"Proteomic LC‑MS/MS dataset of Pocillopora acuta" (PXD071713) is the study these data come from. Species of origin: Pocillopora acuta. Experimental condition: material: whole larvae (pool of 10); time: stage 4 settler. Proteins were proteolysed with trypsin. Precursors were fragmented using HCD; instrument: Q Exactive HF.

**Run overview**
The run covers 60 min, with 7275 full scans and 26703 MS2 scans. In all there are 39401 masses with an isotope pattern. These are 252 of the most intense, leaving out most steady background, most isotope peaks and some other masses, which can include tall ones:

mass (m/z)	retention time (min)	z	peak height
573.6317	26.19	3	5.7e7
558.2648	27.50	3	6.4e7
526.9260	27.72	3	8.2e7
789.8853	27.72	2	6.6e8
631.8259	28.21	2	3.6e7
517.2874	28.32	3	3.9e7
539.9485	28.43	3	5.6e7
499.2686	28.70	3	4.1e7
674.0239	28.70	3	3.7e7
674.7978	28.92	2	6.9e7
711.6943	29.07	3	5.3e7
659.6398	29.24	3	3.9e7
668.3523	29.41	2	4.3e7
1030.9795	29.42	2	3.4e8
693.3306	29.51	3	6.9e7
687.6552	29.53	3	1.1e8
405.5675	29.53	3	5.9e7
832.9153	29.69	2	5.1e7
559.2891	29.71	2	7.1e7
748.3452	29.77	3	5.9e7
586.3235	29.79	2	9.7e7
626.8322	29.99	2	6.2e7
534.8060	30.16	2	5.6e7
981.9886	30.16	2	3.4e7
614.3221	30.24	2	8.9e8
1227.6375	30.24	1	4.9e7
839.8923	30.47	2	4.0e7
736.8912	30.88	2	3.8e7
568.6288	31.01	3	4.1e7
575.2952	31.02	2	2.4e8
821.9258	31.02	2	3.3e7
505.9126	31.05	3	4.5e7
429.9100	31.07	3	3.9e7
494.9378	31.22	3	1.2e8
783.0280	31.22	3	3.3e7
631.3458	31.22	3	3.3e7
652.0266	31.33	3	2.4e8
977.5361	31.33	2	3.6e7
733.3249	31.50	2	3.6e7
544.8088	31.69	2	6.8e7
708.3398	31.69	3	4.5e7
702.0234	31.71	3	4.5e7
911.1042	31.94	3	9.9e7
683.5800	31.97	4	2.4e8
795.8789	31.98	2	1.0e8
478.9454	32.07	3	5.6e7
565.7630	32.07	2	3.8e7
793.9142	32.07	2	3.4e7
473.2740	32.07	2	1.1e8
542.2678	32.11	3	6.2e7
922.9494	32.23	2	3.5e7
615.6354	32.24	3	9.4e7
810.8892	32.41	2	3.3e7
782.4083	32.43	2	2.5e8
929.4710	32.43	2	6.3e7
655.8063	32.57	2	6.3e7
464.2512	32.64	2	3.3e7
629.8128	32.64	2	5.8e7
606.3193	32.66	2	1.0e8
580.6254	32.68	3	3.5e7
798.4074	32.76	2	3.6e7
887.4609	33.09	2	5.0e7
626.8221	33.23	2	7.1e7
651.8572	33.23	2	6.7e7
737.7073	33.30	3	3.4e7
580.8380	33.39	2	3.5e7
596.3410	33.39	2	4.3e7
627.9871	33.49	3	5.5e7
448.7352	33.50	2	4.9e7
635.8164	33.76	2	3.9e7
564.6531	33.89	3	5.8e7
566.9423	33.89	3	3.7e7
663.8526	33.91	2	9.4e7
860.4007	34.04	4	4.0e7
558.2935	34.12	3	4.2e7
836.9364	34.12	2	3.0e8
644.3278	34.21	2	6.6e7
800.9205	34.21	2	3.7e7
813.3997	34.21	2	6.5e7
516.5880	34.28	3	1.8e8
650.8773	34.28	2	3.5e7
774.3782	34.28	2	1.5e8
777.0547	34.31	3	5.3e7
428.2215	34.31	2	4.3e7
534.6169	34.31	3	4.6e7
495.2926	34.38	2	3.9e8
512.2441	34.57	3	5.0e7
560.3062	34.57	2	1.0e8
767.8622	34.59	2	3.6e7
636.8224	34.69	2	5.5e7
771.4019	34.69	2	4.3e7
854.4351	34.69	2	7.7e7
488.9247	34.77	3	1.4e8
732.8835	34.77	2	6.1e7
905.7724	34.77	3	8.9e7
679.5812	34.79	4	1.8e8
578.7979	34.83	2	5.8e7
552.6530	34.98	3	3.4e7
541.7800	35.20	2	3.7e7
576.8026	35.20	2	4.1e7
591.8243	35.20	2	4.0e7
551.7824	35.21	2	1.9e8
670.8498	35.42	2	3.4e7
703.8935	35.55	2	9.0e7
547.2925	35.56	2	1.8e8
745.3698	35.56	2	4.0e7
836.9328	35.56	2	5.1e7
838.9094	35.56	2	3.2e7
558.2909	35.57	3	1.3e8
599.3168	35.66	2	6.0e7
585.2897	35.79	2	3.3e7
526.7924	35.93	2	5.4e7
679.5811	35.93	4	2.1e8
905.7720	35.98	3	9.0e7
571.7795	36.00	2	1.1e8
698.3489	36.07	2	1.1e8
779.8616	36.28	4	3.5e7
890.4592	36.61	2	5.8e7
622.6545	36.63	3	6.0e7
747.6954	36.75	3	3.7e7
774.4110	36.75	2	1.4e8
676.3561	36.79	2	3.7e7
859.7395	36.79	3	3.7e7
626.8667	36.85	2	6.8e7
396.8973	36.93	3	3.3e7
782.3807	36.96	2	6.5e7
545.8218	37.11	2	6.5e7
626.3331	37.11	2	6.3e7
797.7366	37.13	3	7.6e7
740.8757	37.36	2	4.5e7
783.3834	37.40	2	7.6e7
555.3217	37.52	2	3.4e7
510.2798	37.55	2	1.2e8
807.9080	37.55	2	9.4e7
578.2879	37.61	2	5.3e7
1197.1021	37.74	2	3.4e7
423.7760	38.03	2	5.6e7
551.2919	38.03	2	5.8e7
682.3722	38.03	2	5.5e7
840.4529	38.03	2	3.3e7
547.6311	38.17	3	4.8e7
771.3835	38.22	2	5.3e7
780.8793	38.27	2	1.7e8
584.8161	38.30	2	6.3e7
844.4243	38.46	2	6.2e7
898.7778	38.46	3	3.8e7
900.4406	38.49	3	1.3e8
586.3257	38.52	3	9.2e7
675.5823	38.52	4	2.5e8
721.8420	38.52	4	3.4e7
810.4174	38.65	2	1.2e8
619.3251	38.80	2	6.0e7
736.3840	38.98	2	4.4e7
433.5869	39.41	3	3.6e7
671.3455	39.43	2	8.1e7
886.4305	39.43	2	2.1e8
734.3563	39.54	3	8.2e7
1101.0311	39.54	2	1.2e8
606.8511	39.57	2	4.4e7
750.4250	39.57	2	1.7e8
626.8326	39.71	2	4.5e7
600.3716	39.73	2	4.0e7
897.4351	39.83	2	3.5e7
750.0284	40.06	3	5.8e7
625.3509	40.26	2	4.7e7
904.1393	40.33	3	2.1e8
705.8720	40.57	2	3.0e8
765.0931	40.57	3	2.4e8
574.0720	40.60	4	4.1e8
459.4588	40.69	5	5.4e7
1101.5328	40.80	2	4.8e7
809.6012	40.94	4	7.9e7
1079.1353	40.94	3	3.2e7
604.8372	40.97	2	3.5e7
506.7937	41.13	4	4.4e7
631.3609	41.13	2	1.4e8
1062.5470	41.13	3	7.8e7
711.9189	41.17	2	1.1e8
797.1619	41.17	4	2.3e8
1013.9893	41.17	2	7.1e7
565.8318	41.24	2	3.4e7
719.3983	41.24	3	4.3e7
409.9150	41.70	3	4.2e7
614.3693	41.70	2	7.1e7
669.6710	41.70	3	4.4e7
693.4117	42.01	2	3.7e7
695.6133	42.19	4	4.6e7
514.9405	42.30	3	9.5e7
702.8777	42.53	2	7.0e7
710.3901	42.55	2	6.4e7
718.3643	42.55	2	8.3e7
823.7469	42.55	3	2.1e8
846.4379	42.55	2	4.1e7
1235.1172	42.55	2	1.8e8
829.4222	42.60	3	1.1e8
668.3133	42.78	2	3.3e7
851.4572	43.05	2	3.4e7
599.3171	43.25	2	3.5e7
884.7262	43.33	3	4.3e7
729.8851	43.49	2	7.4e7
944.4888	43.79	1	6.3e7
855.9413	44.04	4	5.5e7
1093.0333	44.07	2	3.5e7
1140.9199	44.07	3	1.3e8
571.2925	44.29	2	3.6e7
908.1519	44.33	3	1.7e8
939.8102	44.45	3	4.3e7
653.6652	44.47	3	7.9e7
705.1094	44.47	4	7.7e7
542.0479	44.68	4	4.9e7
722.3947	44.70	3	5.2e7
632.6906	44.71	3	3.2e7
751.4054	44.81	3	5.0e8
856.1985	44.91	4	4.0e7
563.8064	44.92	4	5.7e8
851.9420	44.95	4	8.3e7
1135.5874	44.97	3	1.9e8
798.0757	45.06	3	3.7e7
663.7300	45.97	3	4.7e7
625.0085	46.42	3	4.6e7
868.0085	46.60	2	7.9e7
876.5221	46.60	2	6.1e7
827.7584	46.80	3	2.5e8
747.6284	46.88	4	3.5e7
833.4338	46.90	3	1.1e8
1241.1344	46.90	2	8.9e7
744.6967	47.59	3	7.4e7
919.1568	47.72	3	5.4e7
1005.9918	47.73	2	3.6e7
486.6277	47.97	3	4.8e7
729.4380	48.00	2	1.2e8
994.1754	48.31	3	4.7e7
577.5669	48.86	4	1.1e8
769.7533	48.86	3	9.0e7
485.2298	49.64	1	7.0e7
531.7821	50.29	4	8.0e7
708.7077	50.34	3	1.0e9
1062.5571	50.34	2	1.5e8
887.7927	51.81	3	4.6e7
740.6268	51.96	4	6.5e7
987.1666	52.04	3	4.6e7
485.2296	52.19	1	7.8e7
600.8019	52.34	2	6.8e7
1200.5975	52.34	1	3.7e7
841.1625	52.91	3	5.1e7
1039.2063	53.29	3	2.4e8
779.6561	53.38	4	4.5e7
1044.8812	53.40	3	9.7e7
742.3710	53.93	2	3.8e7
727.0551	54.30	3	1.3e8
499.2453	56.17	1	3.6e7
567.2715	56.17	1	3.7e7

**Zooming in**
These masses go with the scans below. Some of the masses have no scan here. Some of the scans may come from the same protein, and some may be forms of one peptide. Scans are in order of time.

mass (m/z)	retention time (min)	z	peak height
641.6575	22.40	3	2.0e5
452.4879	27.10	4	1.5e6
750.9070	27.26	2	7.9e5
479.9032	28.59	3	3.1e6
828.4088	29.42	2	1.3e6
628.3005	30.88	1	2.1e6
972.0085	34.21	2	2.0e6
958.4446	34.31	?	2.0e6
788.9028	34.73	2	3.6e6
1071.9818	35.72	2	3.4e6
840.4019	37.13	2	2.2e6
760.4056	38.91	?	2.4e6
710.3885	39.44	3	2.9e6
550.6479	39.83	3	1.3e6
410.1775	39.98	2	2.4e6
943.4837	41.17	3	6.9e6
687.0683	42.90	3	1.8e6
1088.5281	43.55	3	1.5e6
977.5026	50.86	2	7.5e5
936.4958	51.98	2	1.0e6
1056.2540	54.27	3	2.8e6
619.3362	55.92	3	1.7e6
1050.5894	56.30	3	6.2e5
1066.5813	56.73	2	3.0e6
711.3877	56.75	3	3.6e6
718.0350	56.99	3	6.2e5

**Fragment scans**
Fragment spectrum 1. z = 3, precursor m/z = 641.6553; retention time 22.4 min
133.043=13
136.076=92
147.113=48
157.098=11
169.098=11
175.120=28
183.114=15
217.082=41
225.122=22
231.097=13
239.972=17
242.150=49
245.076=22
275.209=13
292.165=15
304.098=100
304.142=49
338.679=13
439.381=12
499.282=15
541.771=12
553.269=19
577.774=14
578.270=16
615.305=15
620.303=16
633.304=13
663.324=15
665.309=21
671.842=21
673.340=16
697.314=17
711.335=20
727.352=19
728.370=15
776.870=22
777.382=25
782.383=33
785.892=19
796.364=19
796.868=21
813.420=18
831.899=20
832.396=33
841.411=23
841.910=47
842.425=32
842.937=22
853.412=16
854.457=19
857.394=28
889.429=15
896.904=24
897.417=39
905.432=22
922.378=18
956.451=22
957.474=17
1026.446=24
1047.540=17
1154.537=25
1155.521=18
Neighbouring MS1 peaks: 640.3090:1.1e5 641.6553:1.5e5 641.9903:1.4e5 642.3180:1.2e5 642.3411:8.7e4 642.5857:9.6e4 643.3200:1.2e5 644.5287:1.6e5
Candidates, best first: {"LQEVEGIKEDASANYTR": 0.99}
What each peak is: {"immonium Y": 136.08, "y1": 175.12, "b2-NH3": 225.12, "b2": 242.15, "y5-NH3^2": 304.14, "y4": 553.27, "y10^2": 577.77, "y10^2+i": 578.27, "y6": 711.34, "y13^2": 727.35, "y14^2": 776.87, "y7": 782.38, "y15-H2O^2": 832.40, "y15^2": 841.41, "y16-NH3^2": 896.90, "y8": 897.42, "y16^2": 905.43, "y9": 1026.45, "y10": 1154.54}

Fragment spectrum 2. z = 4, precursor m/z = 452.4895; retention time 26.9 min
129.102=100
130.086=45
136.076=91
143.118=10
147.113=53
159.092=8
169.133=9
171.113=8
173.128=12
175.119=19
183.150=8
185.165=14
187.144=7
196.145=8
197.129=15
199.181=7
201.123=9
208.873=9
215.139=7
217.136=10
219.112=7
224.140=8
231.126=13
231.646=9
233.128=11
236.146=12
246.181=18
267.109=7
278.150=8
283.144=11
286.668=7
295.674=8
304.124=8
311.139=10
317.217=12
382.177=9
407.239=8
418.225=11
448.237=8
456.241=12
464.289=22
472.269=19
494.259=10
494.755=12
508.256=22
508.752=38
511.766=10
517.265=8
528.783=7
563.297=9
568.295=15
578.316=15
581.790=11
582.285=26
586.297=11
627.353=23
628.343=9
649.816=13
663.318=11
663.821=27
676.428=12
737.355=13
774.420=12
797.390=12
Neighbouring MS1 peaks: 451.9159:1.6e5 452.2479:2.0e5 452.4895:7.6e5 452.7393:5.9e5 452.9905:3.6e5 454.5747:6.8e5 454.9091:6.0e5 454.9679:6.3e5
Candidates, best first: {"QLKHEPYHFYFAVK": 0.99}
What each peak is: {"y1-H2O": 129.10, "y1-NH3": 130.09, "immonium Y": 136.08, "internal AV-CO": 143.12, "y1": 147.11, "internal AV": 171.11, "internal FA": 219.11, "b2-H2O": 224.14, "y2": 246.18, "internal HE": 267.11, "internal FY-CO": 283.14, "internal FY": 311.14, "y3": 317.22, "internal YFA": 382.18, "precursor-NH3^4": 448.24, "y7^2": 456.24, "y4": 464.29, "b8-H2O^2": 508.26, "b8-NH3^2": 508.75, "b8^2": 517.27, "b9-H2O^2": 581.79, "b9-NH3^2": 582.29, "y9^2": 586.30, "y5": 627.35, "b10-H2O^2": 663.32, "b10-NH3^2": 663.82, "b11-NH3^2": 737.36, "y6": 774.42}

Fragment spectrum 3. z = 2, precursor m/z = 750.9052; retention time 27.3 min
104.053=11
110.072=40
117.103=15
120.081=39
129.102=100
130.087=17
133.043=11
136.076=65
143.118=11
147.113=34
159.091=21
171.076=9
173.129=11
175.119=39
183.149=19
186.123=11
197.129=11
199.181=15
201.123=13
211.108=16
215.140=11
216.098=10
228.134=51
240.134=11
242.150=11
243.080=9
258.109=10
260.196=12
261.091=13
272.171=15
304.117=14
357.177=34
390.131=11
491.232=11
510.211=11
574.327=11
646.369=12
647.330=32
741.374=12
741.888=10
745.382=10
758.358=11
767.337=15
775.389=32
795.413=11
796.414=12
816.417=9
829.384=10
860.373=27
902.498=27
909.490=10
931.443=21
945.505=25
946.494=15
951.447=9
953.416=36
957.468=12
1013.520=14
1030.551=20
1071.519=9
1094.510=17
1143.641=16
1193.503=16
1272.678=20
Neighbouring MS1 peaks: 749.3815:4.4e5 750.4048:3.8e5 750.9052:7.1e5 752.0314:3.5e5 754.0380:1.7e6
Candidates, best first: {"VQELQSQLNAEIK via the M+1 peak": 0.99}
What each peak is: {"y1-H2O": 129.10, "y1-NH3": 130.09, "y1": 147.11, "b2-NH3": 211.11, "b2": 228.13, "y2": 260.20, "b3": 357.18, "precursor-NH3^2": 741.89, "y8": 902.50, "y9-NH3": 1013.52, "y9": 1030.55, "y10": 1143.64, "y11": 1272.68}

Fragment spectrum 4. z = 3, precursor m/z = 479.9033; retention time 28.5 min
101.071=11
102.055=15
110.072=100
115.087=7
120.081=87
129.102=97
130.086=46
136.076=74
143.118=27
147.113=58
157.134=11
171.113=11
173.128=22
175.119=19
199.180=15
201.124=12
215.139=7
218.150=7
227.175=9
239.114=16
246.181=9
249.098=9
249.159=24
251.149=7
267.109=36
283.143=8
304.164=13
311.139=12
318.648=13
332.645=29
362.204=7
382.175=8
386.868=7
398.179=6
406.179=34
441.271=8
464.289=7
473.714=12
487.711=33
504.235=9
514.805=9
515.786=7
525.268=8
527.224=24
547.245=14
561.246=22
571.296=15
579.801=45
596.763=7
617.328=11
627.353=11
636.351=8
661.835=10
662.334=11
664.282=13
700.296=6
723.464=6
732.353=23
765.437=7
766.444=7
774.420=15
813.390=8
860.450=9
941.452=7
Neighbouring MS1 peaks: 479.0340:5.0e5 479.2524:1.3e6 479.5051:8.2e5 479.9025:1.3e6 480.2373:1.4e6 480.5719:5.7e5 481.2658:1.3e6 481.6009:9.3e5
Compared with scan 2, this peptide measures about 369.24 Da lighter. Recurring here: scan 2's y1, y2, y4, y5 and y6. Moved by the same mass, divided by the ion's charge: scan 2's b8^2 to 332.65 (b5^2 here).
Candidates, best first: {"HEPYHFYFAVK": 0.99}
What each peak is: {"immonium E": 102.06, "immonium H": 110.07, "immonium F": 120.08, "y1-H2O": 129.10, "y1-NH3": 130.09, "immonium Y": 136.08, "internal AV-CO": 143.12, "y1": 147.11, "internal AV": 171.11, "a2": 239.11, "y2": 246.18, "b2-H2O": 249.10, "b2": 267.11, "internal FY-CO": 283.14, "internal FY": 311.14, "b5^2": 332.65, "internal YFA": 382.18, "internal PYH": 398.18, "b6^2": 406.18, "y4": 464.29, "b7^2": 487.71, "b4": 527.22, "b8^2": 561.25, "b9^2": 596.76, "y5": 627.35, "b5": 664.28, "y6": 774.42}

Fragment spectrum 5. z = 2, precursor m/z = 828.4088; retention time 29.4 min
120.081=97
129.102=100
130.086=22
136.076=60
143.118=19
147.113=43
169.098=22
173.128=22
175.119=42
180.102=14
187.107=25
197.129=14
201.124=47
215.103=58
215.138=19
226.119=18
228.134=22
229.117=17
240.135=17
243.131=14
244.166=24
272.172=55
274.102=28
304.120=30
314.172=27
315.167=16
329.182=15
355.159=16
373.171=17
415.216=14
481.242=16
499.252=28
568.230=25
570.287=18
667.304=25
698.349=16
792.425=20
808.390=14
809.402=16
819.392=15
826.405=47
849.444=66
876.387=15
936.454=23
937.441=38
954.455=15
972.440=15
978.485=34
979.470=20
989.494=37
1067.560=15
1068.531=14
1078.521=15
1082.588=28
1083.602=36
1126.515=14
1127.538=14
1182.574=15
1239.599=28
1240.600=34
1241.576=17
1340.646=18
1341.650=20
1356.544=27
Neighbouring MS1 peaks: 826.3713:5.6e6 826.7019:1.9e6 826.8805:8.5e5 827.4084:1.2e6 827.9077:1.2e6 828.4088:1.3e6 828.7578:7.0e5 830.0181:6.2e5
Candidates, best first: no confident match

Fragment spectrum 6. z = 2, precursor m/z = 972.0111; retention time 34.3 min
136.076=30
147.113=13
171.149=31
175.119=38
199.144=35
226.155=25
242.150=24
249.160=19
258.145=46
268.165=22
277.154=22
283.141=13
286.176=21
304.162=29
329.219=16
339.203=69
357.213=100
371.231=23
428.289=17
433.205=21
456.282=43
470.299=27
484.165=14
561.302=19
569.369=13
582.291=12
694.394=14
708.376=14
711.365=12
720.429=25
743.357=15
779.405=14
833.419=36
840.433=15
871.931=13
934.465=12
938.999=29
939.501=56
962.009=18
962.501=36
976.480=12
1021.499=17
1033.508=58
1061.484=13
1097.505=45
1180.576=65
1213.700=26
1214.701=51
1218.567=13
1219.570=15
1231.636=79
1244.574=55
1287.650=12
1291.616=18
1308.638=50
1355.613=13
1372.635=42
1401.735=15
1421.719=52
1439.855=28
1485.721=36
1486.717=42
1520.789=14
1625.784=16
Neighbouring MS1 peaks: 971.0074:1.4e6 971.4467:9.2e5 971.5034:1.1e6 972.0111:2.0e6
Candidates, best first: {"QATLGAGLPISTPC[+57.0215]TTINK": 0.90}
What each peak is: {"y1": 147.11, "b3-H2O": 283.14, "y3-NH3": 357.21, "b7-NH3": 582.29, "b8-H2O": 694.39, "y7": 833.42, "y8": 934.47, "y9": 1021.50, "y11": 1231.64, "y13": 1401.74}

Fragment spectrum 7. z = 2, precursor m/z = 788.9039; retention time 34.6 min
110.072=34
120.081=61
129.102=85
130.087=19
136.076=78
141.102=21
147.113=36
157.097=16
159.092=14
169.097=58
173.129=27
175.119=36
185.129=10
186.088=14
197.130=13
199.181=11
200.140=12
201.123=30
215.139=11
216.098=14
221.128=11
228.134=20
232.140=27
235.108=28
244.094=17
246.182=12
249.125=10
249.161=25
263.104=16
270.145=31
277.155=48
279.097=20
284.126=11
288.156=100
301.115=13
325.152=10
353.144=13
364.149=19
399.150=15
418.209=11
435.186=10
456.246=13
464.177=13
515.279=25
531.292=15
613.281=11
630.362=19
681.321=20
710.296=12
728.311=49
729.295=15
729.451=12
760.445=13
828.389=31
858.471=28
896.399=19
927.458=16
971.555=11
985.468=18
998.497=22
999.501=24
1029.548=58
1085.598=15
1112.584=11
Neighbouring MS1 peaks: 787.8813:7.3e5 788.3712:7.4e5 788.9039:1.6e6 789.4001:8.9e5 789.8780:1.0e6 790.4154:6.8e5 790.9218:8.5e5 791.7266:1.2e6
Candidates, best first: {"ENVM[+15.9949]NLEVVLADGR via the M+2 peak": 0.90}
What each peak is: {"y1": 175.12, "a2": 216.10, "y2": 232.14, "b2": 244.09, "b3-H2O": 325.15, "y4": 418.21, "y5": 531.29, "y6": 630.36, "y8": 858.47, "y9": 971.56, "y10": 1085.60}

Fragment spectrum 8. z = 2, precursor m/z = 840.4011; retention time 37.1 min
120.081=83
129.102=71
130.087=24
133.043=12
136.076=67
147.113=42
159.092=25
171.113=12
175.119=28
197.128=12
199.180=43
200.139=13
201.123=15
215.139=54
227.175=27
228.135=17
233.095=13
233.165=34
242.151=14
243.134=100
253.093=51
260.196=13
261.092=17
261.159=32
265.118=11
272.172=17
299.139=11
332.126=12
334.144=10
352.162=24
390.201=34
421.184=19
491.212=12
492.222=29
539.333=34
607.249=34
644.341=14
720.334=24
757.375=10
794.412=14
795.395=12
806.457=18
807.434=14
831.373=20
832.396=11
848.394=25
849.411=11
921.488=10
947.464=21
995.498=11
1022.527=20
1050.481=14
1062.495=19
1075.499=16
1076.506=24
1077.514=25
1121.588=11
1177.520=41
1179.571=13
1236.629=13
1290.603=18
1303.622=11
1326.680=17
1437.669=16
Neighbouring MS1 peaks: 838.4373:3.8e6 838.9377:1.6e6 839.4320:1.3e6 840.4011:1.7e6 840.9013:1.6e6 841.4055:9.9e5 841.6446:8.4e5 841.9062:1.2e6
Candidates, best first: {"IEFLDDVQIDAC[+57.0215]NK": 0.99}
What each peak is: {"immonium F": 120.08, "y1-H2O": 129.10, "y1-NH3": 130.09, "immonium C(cam)": 133.04, "y1": 147.11, "internal VQ-CO": 200.14, "a2": 215.14, "internal VQ": 228.14, "internal QI": 242.15, "b2": 243.13, "y2": 261.16, "b3": 390.20, "y3": 421.18, "internal FLDD": 491.21, "y4": 492.22, "y5": 607.25, "y6": 720.33, "y7-NH3": 831.37, "b7": 832.40, "y7": 848.39, "y8": 947.46, "y9": 1062.50, "y10": 1177.52, "y11": 1290.60, "y12": 1437.67}

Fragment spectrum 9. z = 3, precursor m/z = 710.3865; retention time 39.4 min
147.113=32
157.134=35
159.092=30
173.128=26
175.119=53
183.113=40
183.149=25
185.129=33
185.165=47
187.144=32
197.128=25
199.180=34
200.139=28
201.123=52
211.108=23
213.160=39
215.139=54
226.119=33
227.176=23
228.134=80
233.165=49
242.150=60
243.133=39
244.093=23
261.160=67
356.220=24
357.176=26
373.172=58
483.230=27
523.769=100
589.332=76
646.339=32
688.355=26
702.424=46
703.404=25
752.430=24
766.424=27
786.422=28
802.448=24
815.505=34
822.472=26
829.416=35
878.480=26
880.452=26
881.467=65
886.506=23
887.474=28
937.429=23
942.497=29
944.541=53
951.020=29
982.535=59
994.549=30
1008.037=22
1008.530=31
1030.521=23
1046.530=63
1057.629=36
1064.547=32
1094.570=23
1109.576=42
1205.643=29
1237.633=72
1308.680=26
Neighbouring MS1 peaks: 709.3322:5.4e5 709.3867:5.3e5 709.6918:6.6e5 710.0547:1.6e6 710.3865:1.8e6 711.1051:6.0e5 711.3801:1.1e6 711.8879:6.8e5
Candidates, best first: {"LNEQLESEKLELLSVVER via the M+1 peak": 0.99}
What each peak is: {"y1": 175.12, "a2": 200.14, "b2-NH3": 211.11, "b2": 228.13, "internal LEL": 356.22, "b3": 357.18, "y5": 589.33, "y6": 702.42, "y7": 815.51, "y14^2": 822.47, "y15^2": 886.51, "y16-NH3^2": 942.50, "y8": 944.54, "y16^2": 951.02, "y17^2": 1008.04, "y17^2+i": 1008.53, "y9": 1057.63}

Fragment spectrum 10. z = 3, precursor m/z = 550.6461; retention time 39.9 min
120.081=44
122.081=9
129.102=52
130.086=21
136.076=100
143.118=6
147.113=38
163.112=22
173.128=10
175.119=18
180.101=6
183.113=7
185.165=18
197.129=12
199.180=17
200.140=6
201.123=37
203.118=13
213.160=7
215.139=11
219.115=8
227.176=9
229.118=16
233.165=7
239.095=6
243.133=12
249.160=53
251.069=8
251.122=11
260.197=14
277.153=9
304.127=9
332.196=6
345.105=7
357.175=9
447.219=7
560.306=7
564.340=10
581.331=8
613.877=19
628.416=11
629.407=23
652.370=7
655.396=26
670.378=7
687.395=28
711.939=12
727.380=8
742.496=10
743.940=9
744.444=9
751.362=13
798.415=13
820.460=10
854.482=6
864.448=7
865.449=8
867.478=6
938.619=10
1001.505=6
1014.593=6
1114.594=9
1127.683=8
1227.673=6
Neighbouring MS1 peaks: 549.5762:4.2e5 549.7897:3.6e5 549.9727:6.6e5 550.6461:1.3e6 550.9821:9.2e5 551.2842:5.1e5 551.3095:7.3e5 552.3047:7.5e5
Candidates, best first: {"YLM[+15.9949]VLQLREDLLK": 0.99}
What each peak is: {"y1-H2O": 129.10, "y1-NH3": 130.09, "immonium Y": 136.08, "y1": 147.11, "a2": 249.16, "y2": 260.20, "b2": 277.15, "y9^2": 564.34, "y10^2": 613.88, "y11-CH4SO^2": 655.40, "y11^2": 687.40, "y12-CH4SO^2": 711.94, "y12^2": 743.94, "y12^2+i": 744.44, "y8": 1014.59, "y9": 1127.68}

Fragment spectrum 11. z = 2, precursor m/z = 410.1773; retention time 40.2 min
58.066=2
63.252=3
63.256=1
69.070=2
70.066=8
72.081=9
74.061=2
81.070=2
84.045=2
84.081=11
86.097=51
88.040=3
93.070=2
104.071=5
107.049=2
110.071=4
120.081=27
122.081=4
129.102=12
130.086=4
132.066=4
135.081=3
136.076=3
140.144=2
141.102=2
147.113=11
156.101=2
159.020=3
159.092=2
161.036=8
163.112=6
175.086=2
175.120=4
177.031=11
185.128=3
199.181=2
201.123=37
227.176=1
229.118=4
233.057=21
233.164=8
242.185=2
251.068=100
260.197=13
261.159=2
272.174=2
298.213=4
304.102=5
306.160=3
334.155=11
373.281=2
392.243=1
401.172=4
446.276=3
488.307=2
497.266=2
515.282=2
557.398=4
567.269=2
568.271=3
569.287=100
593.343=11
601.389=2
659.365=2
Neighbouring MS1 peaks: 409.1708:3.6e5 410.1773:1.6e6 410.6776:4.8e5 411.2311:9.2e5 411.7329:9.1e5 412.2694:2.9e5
Candidates, best first: unknown

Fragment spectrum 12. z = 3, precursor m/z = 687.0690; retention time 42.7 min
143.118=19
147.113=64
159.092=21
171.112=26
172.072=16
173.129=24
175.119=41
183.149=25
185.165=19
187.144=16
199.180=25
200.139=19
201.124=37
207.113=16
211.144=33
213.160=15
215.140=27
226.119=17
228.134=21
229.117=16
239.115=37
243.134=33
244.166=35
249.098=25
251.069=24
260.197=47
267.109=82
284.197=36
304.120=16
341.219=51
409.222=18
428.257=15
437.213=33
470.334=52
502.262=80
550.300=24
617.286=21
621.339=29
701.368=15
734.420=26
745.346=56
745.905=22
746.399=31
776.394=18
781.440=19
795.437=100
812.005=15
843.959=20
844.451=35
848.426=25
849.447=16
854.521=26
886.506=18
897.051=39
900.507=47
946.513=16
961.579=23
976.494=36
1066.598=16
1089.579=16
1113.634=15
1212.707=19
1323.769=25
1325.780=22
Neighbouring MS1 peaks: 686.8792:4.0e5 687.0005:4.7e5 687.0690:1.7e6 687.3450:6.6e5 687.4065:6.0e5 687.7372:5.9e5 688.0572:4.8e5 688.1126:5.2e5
Candidates, best first: {"HEGILAILVTDRDGVPLIK": 0.99}
What each peak is: {"y1": 147.11, "internal VT-CO": 173.13, "internal PL-CO": 183.15, "internal LV-CO": 185.17, "y3^2": 187.14, "internal VT": 201.12, "internal PL": 211.14, "internal LV": 213.16, "a2": 239.12, "b2-H2O": 249.10, "y2": 260.20, "b2": 267.11, "a4": 409.22, "b4": 437.21, "y4": 470.33, "b5": 550.30, "b6": 621.34, "b7": 734.42, "b14^2": 745.91, "b15^2": 795.44, "y15^2": 812.01, "b16^2": 843.96, "y17^2": 897.05, "b17^2": 900.51, "y18^2": 961.58, "y10": 1113.63, "y11": 1212.71, "y12": 1325.78}
Likely also present: IGLIQFC[+57.0215]ISPPK (2+), giving b2 171.11, y2 244.17, b3 284.20, y3 341.22, y6 701.37, y8 976.49, y9 1089.58

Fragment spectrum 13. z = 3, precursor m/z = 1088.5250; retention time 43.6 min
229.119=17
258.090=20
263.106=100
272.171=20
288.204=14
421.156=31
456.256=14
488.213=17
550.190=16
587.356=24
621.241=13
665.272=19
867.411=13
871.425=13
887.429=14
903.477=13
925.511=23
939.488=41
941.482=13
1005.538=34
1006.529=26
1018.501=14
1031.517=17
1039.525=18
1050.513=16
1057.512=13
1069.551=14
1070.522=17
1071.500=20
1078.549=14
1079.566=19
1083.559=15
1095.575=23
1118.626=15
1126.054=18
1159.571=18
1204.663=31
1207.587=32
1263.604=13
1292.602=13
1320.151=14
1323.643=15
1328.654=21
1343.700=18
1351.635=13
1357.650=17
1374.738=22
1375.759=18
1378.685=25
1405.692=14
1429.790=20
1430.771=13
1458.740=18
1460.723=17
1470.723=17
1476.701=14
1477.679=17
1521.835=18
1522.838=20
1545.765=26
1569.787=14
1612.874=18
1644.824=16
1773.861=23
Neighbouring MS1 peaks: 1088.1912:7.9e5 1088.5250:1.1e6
Candidates, best first: {"SGM[+15.9949]TLTQIYSQYVEVSDALQQEKDENIR via the M+2 peak": 0.90}
What each peak is: {"y2": 288.20, "b5-H2O": 488.21, "y15^2": 887.43, "y17^2": 1018.50, "y8": 1031.52, "y19^2": 1126.05, "y9": 1159.57, "y20^2": 1207.59, "y11": 1343.70, "b24-NH3^2": 1357.65, "y23^2": 1378.69, "y12": 1458.74, "b13-H2O": 1470.72, "y13": 1545.77, "y14": 1644.82, "y15": 1773.86}

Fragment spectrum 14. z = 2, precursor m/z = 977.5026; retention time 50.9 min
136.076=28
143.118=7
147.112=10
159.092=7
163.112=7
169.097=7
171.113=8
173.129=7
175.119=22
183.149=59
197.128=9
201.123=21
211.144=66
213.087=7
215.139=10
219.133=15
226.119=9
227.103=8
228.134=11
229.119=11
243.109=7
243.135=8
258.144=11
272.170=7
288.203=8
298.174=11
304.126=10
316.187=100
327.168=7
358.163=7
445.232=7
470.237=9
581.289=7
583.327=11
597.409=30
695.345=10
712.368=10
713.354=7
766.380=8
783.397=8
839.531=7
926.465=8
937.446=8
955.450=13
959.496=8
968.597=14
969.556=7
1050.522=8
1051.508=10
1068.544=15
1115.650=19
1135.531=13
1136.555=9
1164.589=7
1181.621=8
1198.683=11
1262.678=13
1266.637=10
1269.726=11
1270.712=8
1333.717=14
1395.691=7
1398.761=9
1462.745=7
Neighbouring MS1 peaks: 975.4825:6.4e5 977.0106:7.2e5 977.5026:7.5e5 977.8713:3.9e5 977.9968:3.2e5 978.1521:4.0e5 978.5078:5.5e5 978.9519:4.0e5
Candidates, best first: {"SGLSFEAM[+15.9949]FEEIPLVIR": 0.99}
What each peak is: {"y1": 175.12, "b3": 258.14, "y2": 288.20, "b4-H2O": 327.17, "y5": 597.41, "y7": 839.53, "y9": 1115.65, "y10-CH4SO": 1198.68, "y10": 1262.68, "y11-CH4SO": 1269.73, "y11": 1333.72, "y12-CH4SO": 1398.76, "y12": 1462.75}

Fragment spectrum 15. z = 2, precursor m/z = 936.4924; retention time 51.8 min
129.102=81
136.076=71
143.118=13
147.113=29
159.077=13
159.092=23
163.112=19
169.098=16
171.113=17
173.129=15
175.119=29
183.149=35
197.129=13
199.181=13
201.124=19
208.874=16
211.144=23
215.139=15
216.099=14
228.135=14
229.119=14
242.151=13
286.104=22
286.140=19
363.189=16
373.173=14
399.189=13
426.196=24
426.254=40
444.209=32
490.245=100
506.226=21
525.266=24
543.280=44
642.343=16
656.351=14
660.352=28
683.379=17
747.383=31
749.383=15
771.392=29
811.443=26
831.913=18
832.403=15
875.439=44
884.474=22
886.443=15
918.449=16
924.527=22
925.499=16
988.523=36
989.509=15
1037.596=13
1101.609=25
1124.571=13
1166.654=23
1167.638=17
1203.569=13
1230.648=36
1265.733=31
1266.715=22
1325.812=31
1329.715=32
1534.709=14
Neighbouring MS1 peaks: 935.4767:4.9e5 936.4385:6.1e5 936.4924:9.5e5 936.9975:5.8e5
Candidates, best first: {"SAVDAVVEILQSGIPM[+15.9949]AR": 0.90}
What each peak is: {"b2": 159.08, "y1": 175.12, "internal AVD": 286.14, "b4": 373.17, "b5-H2O": 426.20, "b5": 444.21, "y4": 490.25, "b6-H2O": 525.27, "b6": 543.28, "b7": 642.34, "y12-H2O^2": 656.35, "y6": 660.35, "y7": 747.38, "b8": 771.39, "y8-CH4SO": 811.44, "y8": 875.44, "b9": 884.47, "y9-CH4SO": 924.53, "y9": 988.52, "y10": 1101.61, "y11-CH4SO": 1166.65, "y11": 1230.65, "y12": 1329.72}

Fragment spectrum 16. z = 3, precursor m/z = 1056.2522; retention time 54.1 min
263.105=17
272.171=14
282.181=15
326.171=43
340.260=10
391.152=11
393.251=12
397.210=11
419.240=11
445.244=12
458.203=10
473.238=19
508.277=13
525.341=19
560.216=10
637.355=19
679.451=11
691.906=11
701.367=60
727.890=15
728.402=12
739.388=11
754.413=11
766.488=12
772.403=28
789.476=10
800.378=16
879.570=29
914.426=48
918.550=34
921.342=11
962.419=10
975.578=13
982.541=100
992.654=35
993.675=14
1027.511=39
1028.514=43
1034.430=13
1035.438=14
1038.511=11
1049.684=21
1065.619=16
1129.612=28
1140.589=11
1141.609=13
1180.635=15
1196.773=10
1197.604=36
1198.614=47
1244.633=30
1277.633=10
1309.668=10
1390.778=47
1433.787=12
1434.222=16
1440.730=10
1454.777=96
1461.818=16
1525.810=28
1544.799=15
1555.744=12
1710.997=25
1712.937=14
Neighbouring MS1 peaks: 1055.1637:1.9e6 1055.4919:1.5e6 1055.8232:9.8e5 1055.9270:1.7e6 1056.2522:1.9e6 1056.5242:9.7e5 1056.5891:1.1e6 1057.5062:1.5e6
Candidates, best first: {"LGVKPLASIIGFADASVAPIDFPIAPAAAM[+15.9949]PK via the M+2 peak": 0.85, "anything else": 0.15}
What each peak is: {"internal PLA": 282.18, "internal PID": 326.17, "internal APID": 397.21, "internal PIDF": 473.24, "b11^2": 525.34, "b7": 679.45, "b14^2": 691.91, "y7": 701.37, "y14^2": 727.89, "y15-H2O^2": 754.41, "b8": 766.49, "y8": 772.40, "b9": 879.57, "y10": 982.54, "b10": 992.65, "b11": 1049.68, "y11-CH4SO": 1065.62, "y11": 1129.61, "y12-CH4SO": 1180.64, "y12": 1244.63, "y14-CH4SO": 1390.78, "y14": 1454.78, "y15-CH4SO": 1461.82, "y15": 1525.81, "b18": 1711.00}

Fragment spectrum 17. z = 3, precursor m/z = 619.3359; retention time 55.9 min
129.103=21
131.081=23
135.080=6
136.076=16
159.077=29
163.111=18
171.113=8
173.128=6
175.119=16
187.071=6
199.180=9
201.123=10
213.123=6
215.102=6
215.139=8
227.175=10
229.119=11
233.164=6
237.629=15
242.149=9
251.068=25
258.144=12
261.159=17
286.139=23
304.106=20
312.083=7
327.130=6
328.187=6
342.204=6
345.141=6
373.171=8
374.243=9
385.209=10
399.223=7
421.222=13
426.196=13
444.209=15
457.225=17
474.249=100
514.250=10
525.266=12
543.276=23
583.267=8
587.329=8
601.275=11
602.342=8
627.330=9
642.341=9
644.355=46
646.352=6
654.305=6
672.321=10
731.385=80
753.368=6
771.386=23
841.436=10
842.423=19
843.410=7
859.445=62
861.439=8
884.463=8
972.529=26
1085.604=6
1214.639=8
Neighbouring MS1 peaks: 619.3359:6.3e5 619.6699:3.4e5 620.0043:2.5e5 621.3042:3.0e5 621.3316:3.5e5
Relative to scan 15, the neutral mass is about 15.98 Da lighter. Shared peaks include that scan's b2, b4, b5, b6, b7, b8, b9 and y1. Shifted by that mass: that scan's y4 to 474.25, y6 to 644.36, y7 to 731.39, y8 to 859.45, y9 to 972.53.
Candidates, best first: {"SAVDAVVEILQSGIPMAR": 0.99}
What each peak is: {"a2": 131.08, "b2": 159.08, "internal AV": 171.11, "y1": 175.12, "internal DA": 187.07, "internal IL-CO": 199.18, "internal VE-CO": 201.12, "internal VD": 215.10, "internal IL": 227.18, "internal VE": 229.12, "y4^2": 237.63, "internal LQ": 242.15, "b3": 258.14, "internal AVD": 286.14, "internal VVE": 328.19, "internal VEI": 342.20, "b4": 373.17, "internal VDAV": 385.21, "internal AVVE": 399.22, "y8-H2O^2": 421.22, "b5-H2O": 426.20, "b5": 444.21, "y4-NH3": 457.23, "y4": 474.25, "b6-H2O": 525.27, "b6": 543.28, "y5": 587.33, "y6-NH3": 627.33, "b7": 642.34, "y6": 644.36, "y7": 731.39, "b8-H2O": 753.37, "b8": 771.39, "y8-H2O": 841.44, "y8-NH3": 842.42, "y8": 859.45, "b9": 884.46, "y9": 972.53, "y10": 1085.60}

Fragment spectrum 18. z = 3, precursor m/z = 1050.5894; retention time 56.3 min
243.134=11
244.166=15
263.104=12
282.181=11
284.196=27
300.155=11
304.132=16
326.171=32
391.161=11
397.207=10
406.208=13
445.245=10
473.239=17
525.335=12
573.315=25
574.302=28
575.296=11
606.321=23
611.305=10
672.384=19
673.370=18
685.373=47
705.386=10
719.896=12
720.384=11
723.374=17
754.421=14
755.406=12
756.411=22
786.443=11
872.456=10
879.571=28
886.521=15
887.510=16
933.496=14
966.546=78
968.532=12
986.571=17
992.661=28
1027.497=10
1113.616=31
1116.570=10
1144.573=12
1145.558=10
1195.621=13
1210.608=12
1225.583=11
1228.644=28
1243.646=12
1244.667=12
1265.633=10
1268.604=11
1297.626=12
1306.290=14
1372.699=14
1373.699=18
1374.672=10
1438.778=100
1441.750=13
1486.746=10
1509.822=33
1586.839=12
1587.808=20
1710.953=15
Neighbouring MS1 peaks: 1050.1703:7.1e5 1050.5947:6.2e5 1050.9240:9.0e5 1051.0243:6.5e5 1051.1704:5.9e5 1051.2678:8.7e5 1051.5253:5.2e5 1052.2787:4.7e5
Candidates, best first: {"LGVKPLASIIGFADASVAPIDFPIAPAAAMPK via the M+1 peak": 0.90}
What each peak is: {"y2": 244.17, "internal DF": 263.10, "internal PLA": 282.18, "internal IIG": 284.20, "internal PID": 326.17, "internal GFAD": 391.16, "internal APID": 397.21, "internal PIDF": 473.24, "b11^2": 525.34, "y12-NH3^2": 606.32, "y7": 685.37, "y14^2": 719.90, "y15^2": 755.41, "y8": 756.41, "b9": 879.57, "y10": 966.55, "b10": 992.66, "y11": 1113.62, "y12": 1228.64, "y14": 1438.78, "y15": 1509.82}

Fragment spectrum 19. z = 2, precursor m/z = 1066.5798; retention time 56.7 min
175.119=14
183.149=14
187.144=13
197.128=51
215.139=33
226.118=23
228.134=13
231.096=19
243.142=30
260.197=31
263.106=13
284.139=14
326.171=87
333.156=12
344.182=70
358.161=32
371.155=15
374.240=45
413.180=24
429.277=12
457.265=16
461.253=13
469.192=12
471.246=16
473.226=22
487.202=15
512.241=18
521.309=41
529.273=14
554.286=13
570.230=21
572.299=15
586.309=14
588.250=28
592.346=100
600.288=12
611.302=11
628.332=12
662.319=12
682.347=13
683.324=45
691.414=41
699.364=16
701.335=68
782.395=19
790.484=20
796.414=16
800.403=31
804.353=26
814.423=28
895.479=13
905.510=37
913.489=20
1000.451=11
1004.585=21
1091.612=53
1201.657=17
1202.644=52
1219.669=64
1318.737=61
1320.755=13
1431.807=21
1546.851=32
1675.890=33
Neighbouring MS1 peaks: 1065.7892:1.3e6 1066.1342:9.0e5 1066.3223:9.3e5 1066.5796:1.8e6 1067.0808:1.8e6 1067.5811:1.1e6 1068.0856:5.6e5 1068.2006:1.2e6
Candidates, best first: {"ITEIEDLVQSVDVVAFNKL": 0.99}
What each peak is: {"a2": 187.14, "b2-H2O": 197.13, "b2": 215.14, "internal VQ": 228.13, "internal TE": 231.10, "y2": 260.20, "b3-H2O": 326.17, "internal AFN": 333.16, "b3": 344.18, "internal IED": 358.16, "y3": 374.24, "b4": 457.27, "internal AFNK": 461.25, "internal IEDL": 471.25, "internal TEIE": 473.23, "internal EIED": 487.20, "y4": 521.31, "b5": 586.31, "y5": 592.35, "b6-H2O": 683.32, "y6": 691.41, "b6": 701.34, "y7": 790.48, "b7-H2O": 796.41, "b7": 814.42, "b8-H2O": 895.48, "y8": 905.51, "b8": 913.49, "y9": 1004.59, "y10": 1091.61, "y11-H2O": 1201.66, "y11-NH3": 1202.64, "y11": 1219.67, "y12": 1318.74, "y14": 1546.85, "y15": 1675.89}

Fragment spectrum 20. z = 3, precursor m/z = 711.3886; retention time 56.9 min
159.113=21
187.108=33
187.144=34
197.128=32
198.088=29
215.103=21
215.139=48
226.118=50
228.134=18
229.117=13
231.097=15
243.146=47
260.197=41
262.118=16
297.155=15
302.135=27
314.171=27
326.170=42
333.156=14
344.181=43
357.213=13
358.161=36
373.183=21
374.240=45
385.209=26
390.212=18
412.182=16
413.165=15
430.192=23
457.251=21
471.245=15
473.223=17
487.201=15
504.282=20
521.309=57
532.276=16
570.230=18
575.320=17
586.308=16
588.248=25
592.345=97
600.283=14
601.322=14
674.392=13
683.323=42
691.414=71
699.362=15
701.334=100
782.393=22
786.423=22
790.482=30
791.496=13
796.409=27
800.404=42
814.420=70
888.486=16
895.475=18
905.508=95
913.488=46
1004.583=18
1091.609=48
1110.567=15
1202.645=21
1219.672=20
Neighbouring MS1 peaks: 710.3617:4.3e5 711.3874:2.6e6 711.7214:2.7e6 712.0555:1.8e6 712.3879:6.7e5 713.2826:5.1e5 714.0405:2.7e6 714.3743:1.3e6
The same neutral mass as scan 19, at another charge and at about the same time. Recurring here: that scan's y4, y5, y6, y7, y8, y9, y10 and y11.
Candidates, best first: {"ITEIEDLVQSVDVVAFNKL": 0.99}
What each peak is: {"internal SV-CO": 159.11, "internal SV": 187.11, "a2": 187.14, "b2-H2O": 197.13, "internal VD": 215.10, "b2": 215.14, "internal VQ": 228.13, "internal DL": 229.12, "internal TE": 231.10, "internal NK": 243.15, "y2": 260.20, "internal FN": 262.12, "internal SVD": 302.14, "internal VDV": 314.17, "b3-H2O": 326.17, "internal AFN": 333.16, "b3": 344.18, "y3-NH3": 357.21, "internal IED": 358.16, "y3": 374.24, "internal DVVA": 385.21, "internal FNK": 390.21, "internal QSVD": 430.19, "internal IEDL": 471.25, "internal TEIE": 473.22, "internal EIED": 487.20, "y4-NH3": 504.28, "y4": 521.31, "y5-NH3": 575.32, "b5": 586.31, "y5": 592.35, "y6-NH3": 674.39, "b6-H2O": 683.32, "y6": 691.41, "b6": 701.33, "a7": 786.42, "y7": 790.48, "b7-H2O": 796.41, "b7": 814.42, "y8-NH3": 888.49, "b8-H2O": 895.48, "y8": 905.51, "b8": 913.49, "y9": 1004.58, "y10": 1091.61, "b10-H2O": 1110.57, "y11-NH3": 1202.65, "y11": 1219.67}

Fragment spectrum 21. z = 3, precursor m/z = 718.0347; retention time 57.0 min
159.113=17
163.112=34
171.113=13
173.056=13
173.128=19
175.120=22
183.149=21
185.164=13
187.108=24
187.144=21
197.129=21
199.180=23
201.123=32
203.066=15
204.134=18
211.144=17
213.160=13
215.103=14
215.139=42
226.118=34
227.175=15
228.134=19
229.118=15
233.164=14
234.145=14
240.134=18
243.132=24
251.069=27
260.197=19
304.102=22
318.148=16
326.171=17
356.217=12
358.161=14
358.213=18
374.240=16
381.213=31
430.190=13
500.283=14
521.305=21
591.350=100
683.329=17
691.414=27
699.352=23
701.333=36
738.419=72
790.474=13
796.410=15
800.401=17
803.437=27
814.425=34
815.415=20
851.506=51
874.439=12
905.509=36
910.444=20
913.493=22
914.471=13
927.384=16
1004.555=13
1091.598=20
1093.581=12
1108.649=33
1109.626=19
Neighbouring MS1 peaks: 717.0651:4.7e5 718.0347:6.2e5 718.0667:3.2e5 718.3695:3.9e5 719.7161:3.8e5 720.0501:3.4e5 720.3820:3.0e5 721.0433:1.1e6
Candidates, best first: {"ITEMEDLVQ[+0.9840]SVDVVAFNKL via the M+1 peak": 0.75, "ITEMEDLVQSVDVVAFNKL via the M+2 peak": 0.15}
What each peak is, assuming the first: {"a2": 187.14, "b2-H2O": 197.13, "b2": 215.14, "y2": 260.20, "b3-H2O": 326.17, "y3": 374.24, "y4": 521.31, "y6": 691.41, "y7": 790.47, "y8": 905.51}

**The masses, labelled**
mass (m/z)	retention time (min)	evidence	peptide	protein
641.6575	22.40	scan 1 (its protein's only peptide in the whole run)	LQEVEGIKEDASANYTR	Nucleoprotein TPR (A0AAU9WGH3) (rests on one peptide)
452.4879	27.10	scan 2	QLKHEPYHFYFAVK	FERM domain-containing protein (A0A3M6TCR8)
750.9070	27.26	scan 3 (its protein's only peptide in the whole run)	VQELQSQLNAEIK via the M+1 peak	Nucleoprotein TPR (A0AAU9WGH3) (rests on one peptide)
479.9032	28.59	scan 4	HEPYHFYFAVK	FERM domain-containing protein (A0A3M6TCR8)
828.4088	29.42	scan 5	unlabelled	-
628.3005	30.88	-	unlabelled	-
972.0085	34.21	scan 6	QATLGAGLPISTPC[+57.0215]TTINK	acetyl-CoA C-acetyltransferase (A0A3M6V215)
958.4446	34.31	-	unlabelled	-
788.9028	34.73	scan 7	ENVM[+15.9949]NLEVVLADGR via the M+2 peak	Probable D-lactate dehydrogenase, mitochondrial (A0AAU9VLH4)
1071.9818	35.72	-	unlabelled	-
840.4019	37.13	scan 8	IEFLDDVQIDAC[+57.0215]NK	Probable D-lactate dehydrogenase, mitochondrial (A0AAU9VLH4)
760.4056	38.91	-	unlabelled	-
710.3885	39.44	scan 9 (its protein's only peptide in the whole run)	LNEQLESEKLELLSVVER via the M+1 peak	Nucleoprotein TPR (A0AAU9WGH3) (rests on one peptide)
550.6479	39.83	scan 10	YLM[+15.9949]VLQLREDLLK	FERM domain-containing protein (A0A3M6TCR8)
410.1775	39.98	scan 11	unlabelled	-
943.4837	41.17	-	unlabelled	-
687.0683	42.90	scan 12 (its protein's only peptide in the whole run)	HEGILAILVTDRDGVPLIK	Roadblock/LAMTOR2 domain-containing protein (A0A3M6URE9) (rests on one peptide)
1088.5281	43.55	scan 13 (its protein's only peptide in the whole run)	SGM[+15.9949]TLTQIYSQYVEVSDALQQEKDENIR via the M+2 peak	Nucleoprotein TPR (A0AAU9WGH3) (rests on one peptide)
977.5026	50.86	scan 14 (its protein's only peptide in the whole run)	SGLSFEAM[+15.9949]FEEIPLVIR	Eukaryotic translation initiation factor 3 subunit H (A0AAU9WBP6) (rests on one peptide)
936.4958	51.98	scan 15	SAVDAVVEILQSGIPM[+15.9949]AR	Probable D-lactate dehydrogenase, mitochondrial (A0AAU9VLH4)
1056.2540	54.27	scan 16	LGVKPLASIIGFADASVAPIDFPIAPAAAM[+15.9949]PK via the M+2 peak	acetyl-CoA C-acetyltransferase (A0A3M6V215)
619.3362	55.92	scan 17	SAVDAVVEILQSGIPMAR	Probable D-lactate dehydrogenase, mitochondrial (A0AAU9VLH4)
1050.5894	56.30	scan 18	LGVKPLASIIGFADASVAPIDFPIAPAAAMPK via the M+1 peak	acetyl-CoA C-acetyltransferase (A0A3M6V215)
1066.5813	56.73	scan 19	ITEIEDLVQSVDVVAFNKL	a variant or close relative of Elongation factor 1-delta (A0AAU9XZK5)
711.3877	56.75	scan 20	ITEIEDLVQSVDVVAFNKL	a variant or close relative of Elongation factor 1-delta (A0AAU9XZK5)
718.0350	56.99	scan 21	ITEMEDLVQ[+0.9840]SVDVVAFNKL via the M+1 peak (uncertain)	Elongation factor 1-delta (A0AAU9XZK5)

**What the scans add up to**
- Scans 1, 3, 9 and 13: 4 peptides of Nucleoprotein TPR (PMEA_00004144, A0AAU9WGH3, Pocillopora meandrina). These scans cover residues 117-133, 137-154, 418-445 and 887-899 of its 2508 residues.
- Scans 2, 4 and 10: 3 peptides of FERM domain-containing protein (pdam_00017598, A0A3M6TCR8, Pocillopora damicornis). These scans cover residues 129-142 and 158-170 of its 483 residues.
- Scans 6, 16 and 18: 2 peptides of acetyl-CoA C-acetyltransferase (pdam_00007310, A0A3M6V215, Pocillopora damicornis). These scans cover residues 122-140 and 341-372 of its 464 residues.
- Scans 7, 8, 15 and 17: 3 peptides of Probable D-lactate dehydrogenase, mitochondrial (PMEA_00000908, A0AAU9VLH4, Pocillopora meandrina). These scans cover residues 201-214 and 274-305 of its 501 residues.
- Scans 19, 20 and 21: 2 peptides of Elongation factor 1-delta (PMEA_00034114, A0AAU9XZK5, Pocillopora meandrina) or of its close relatives.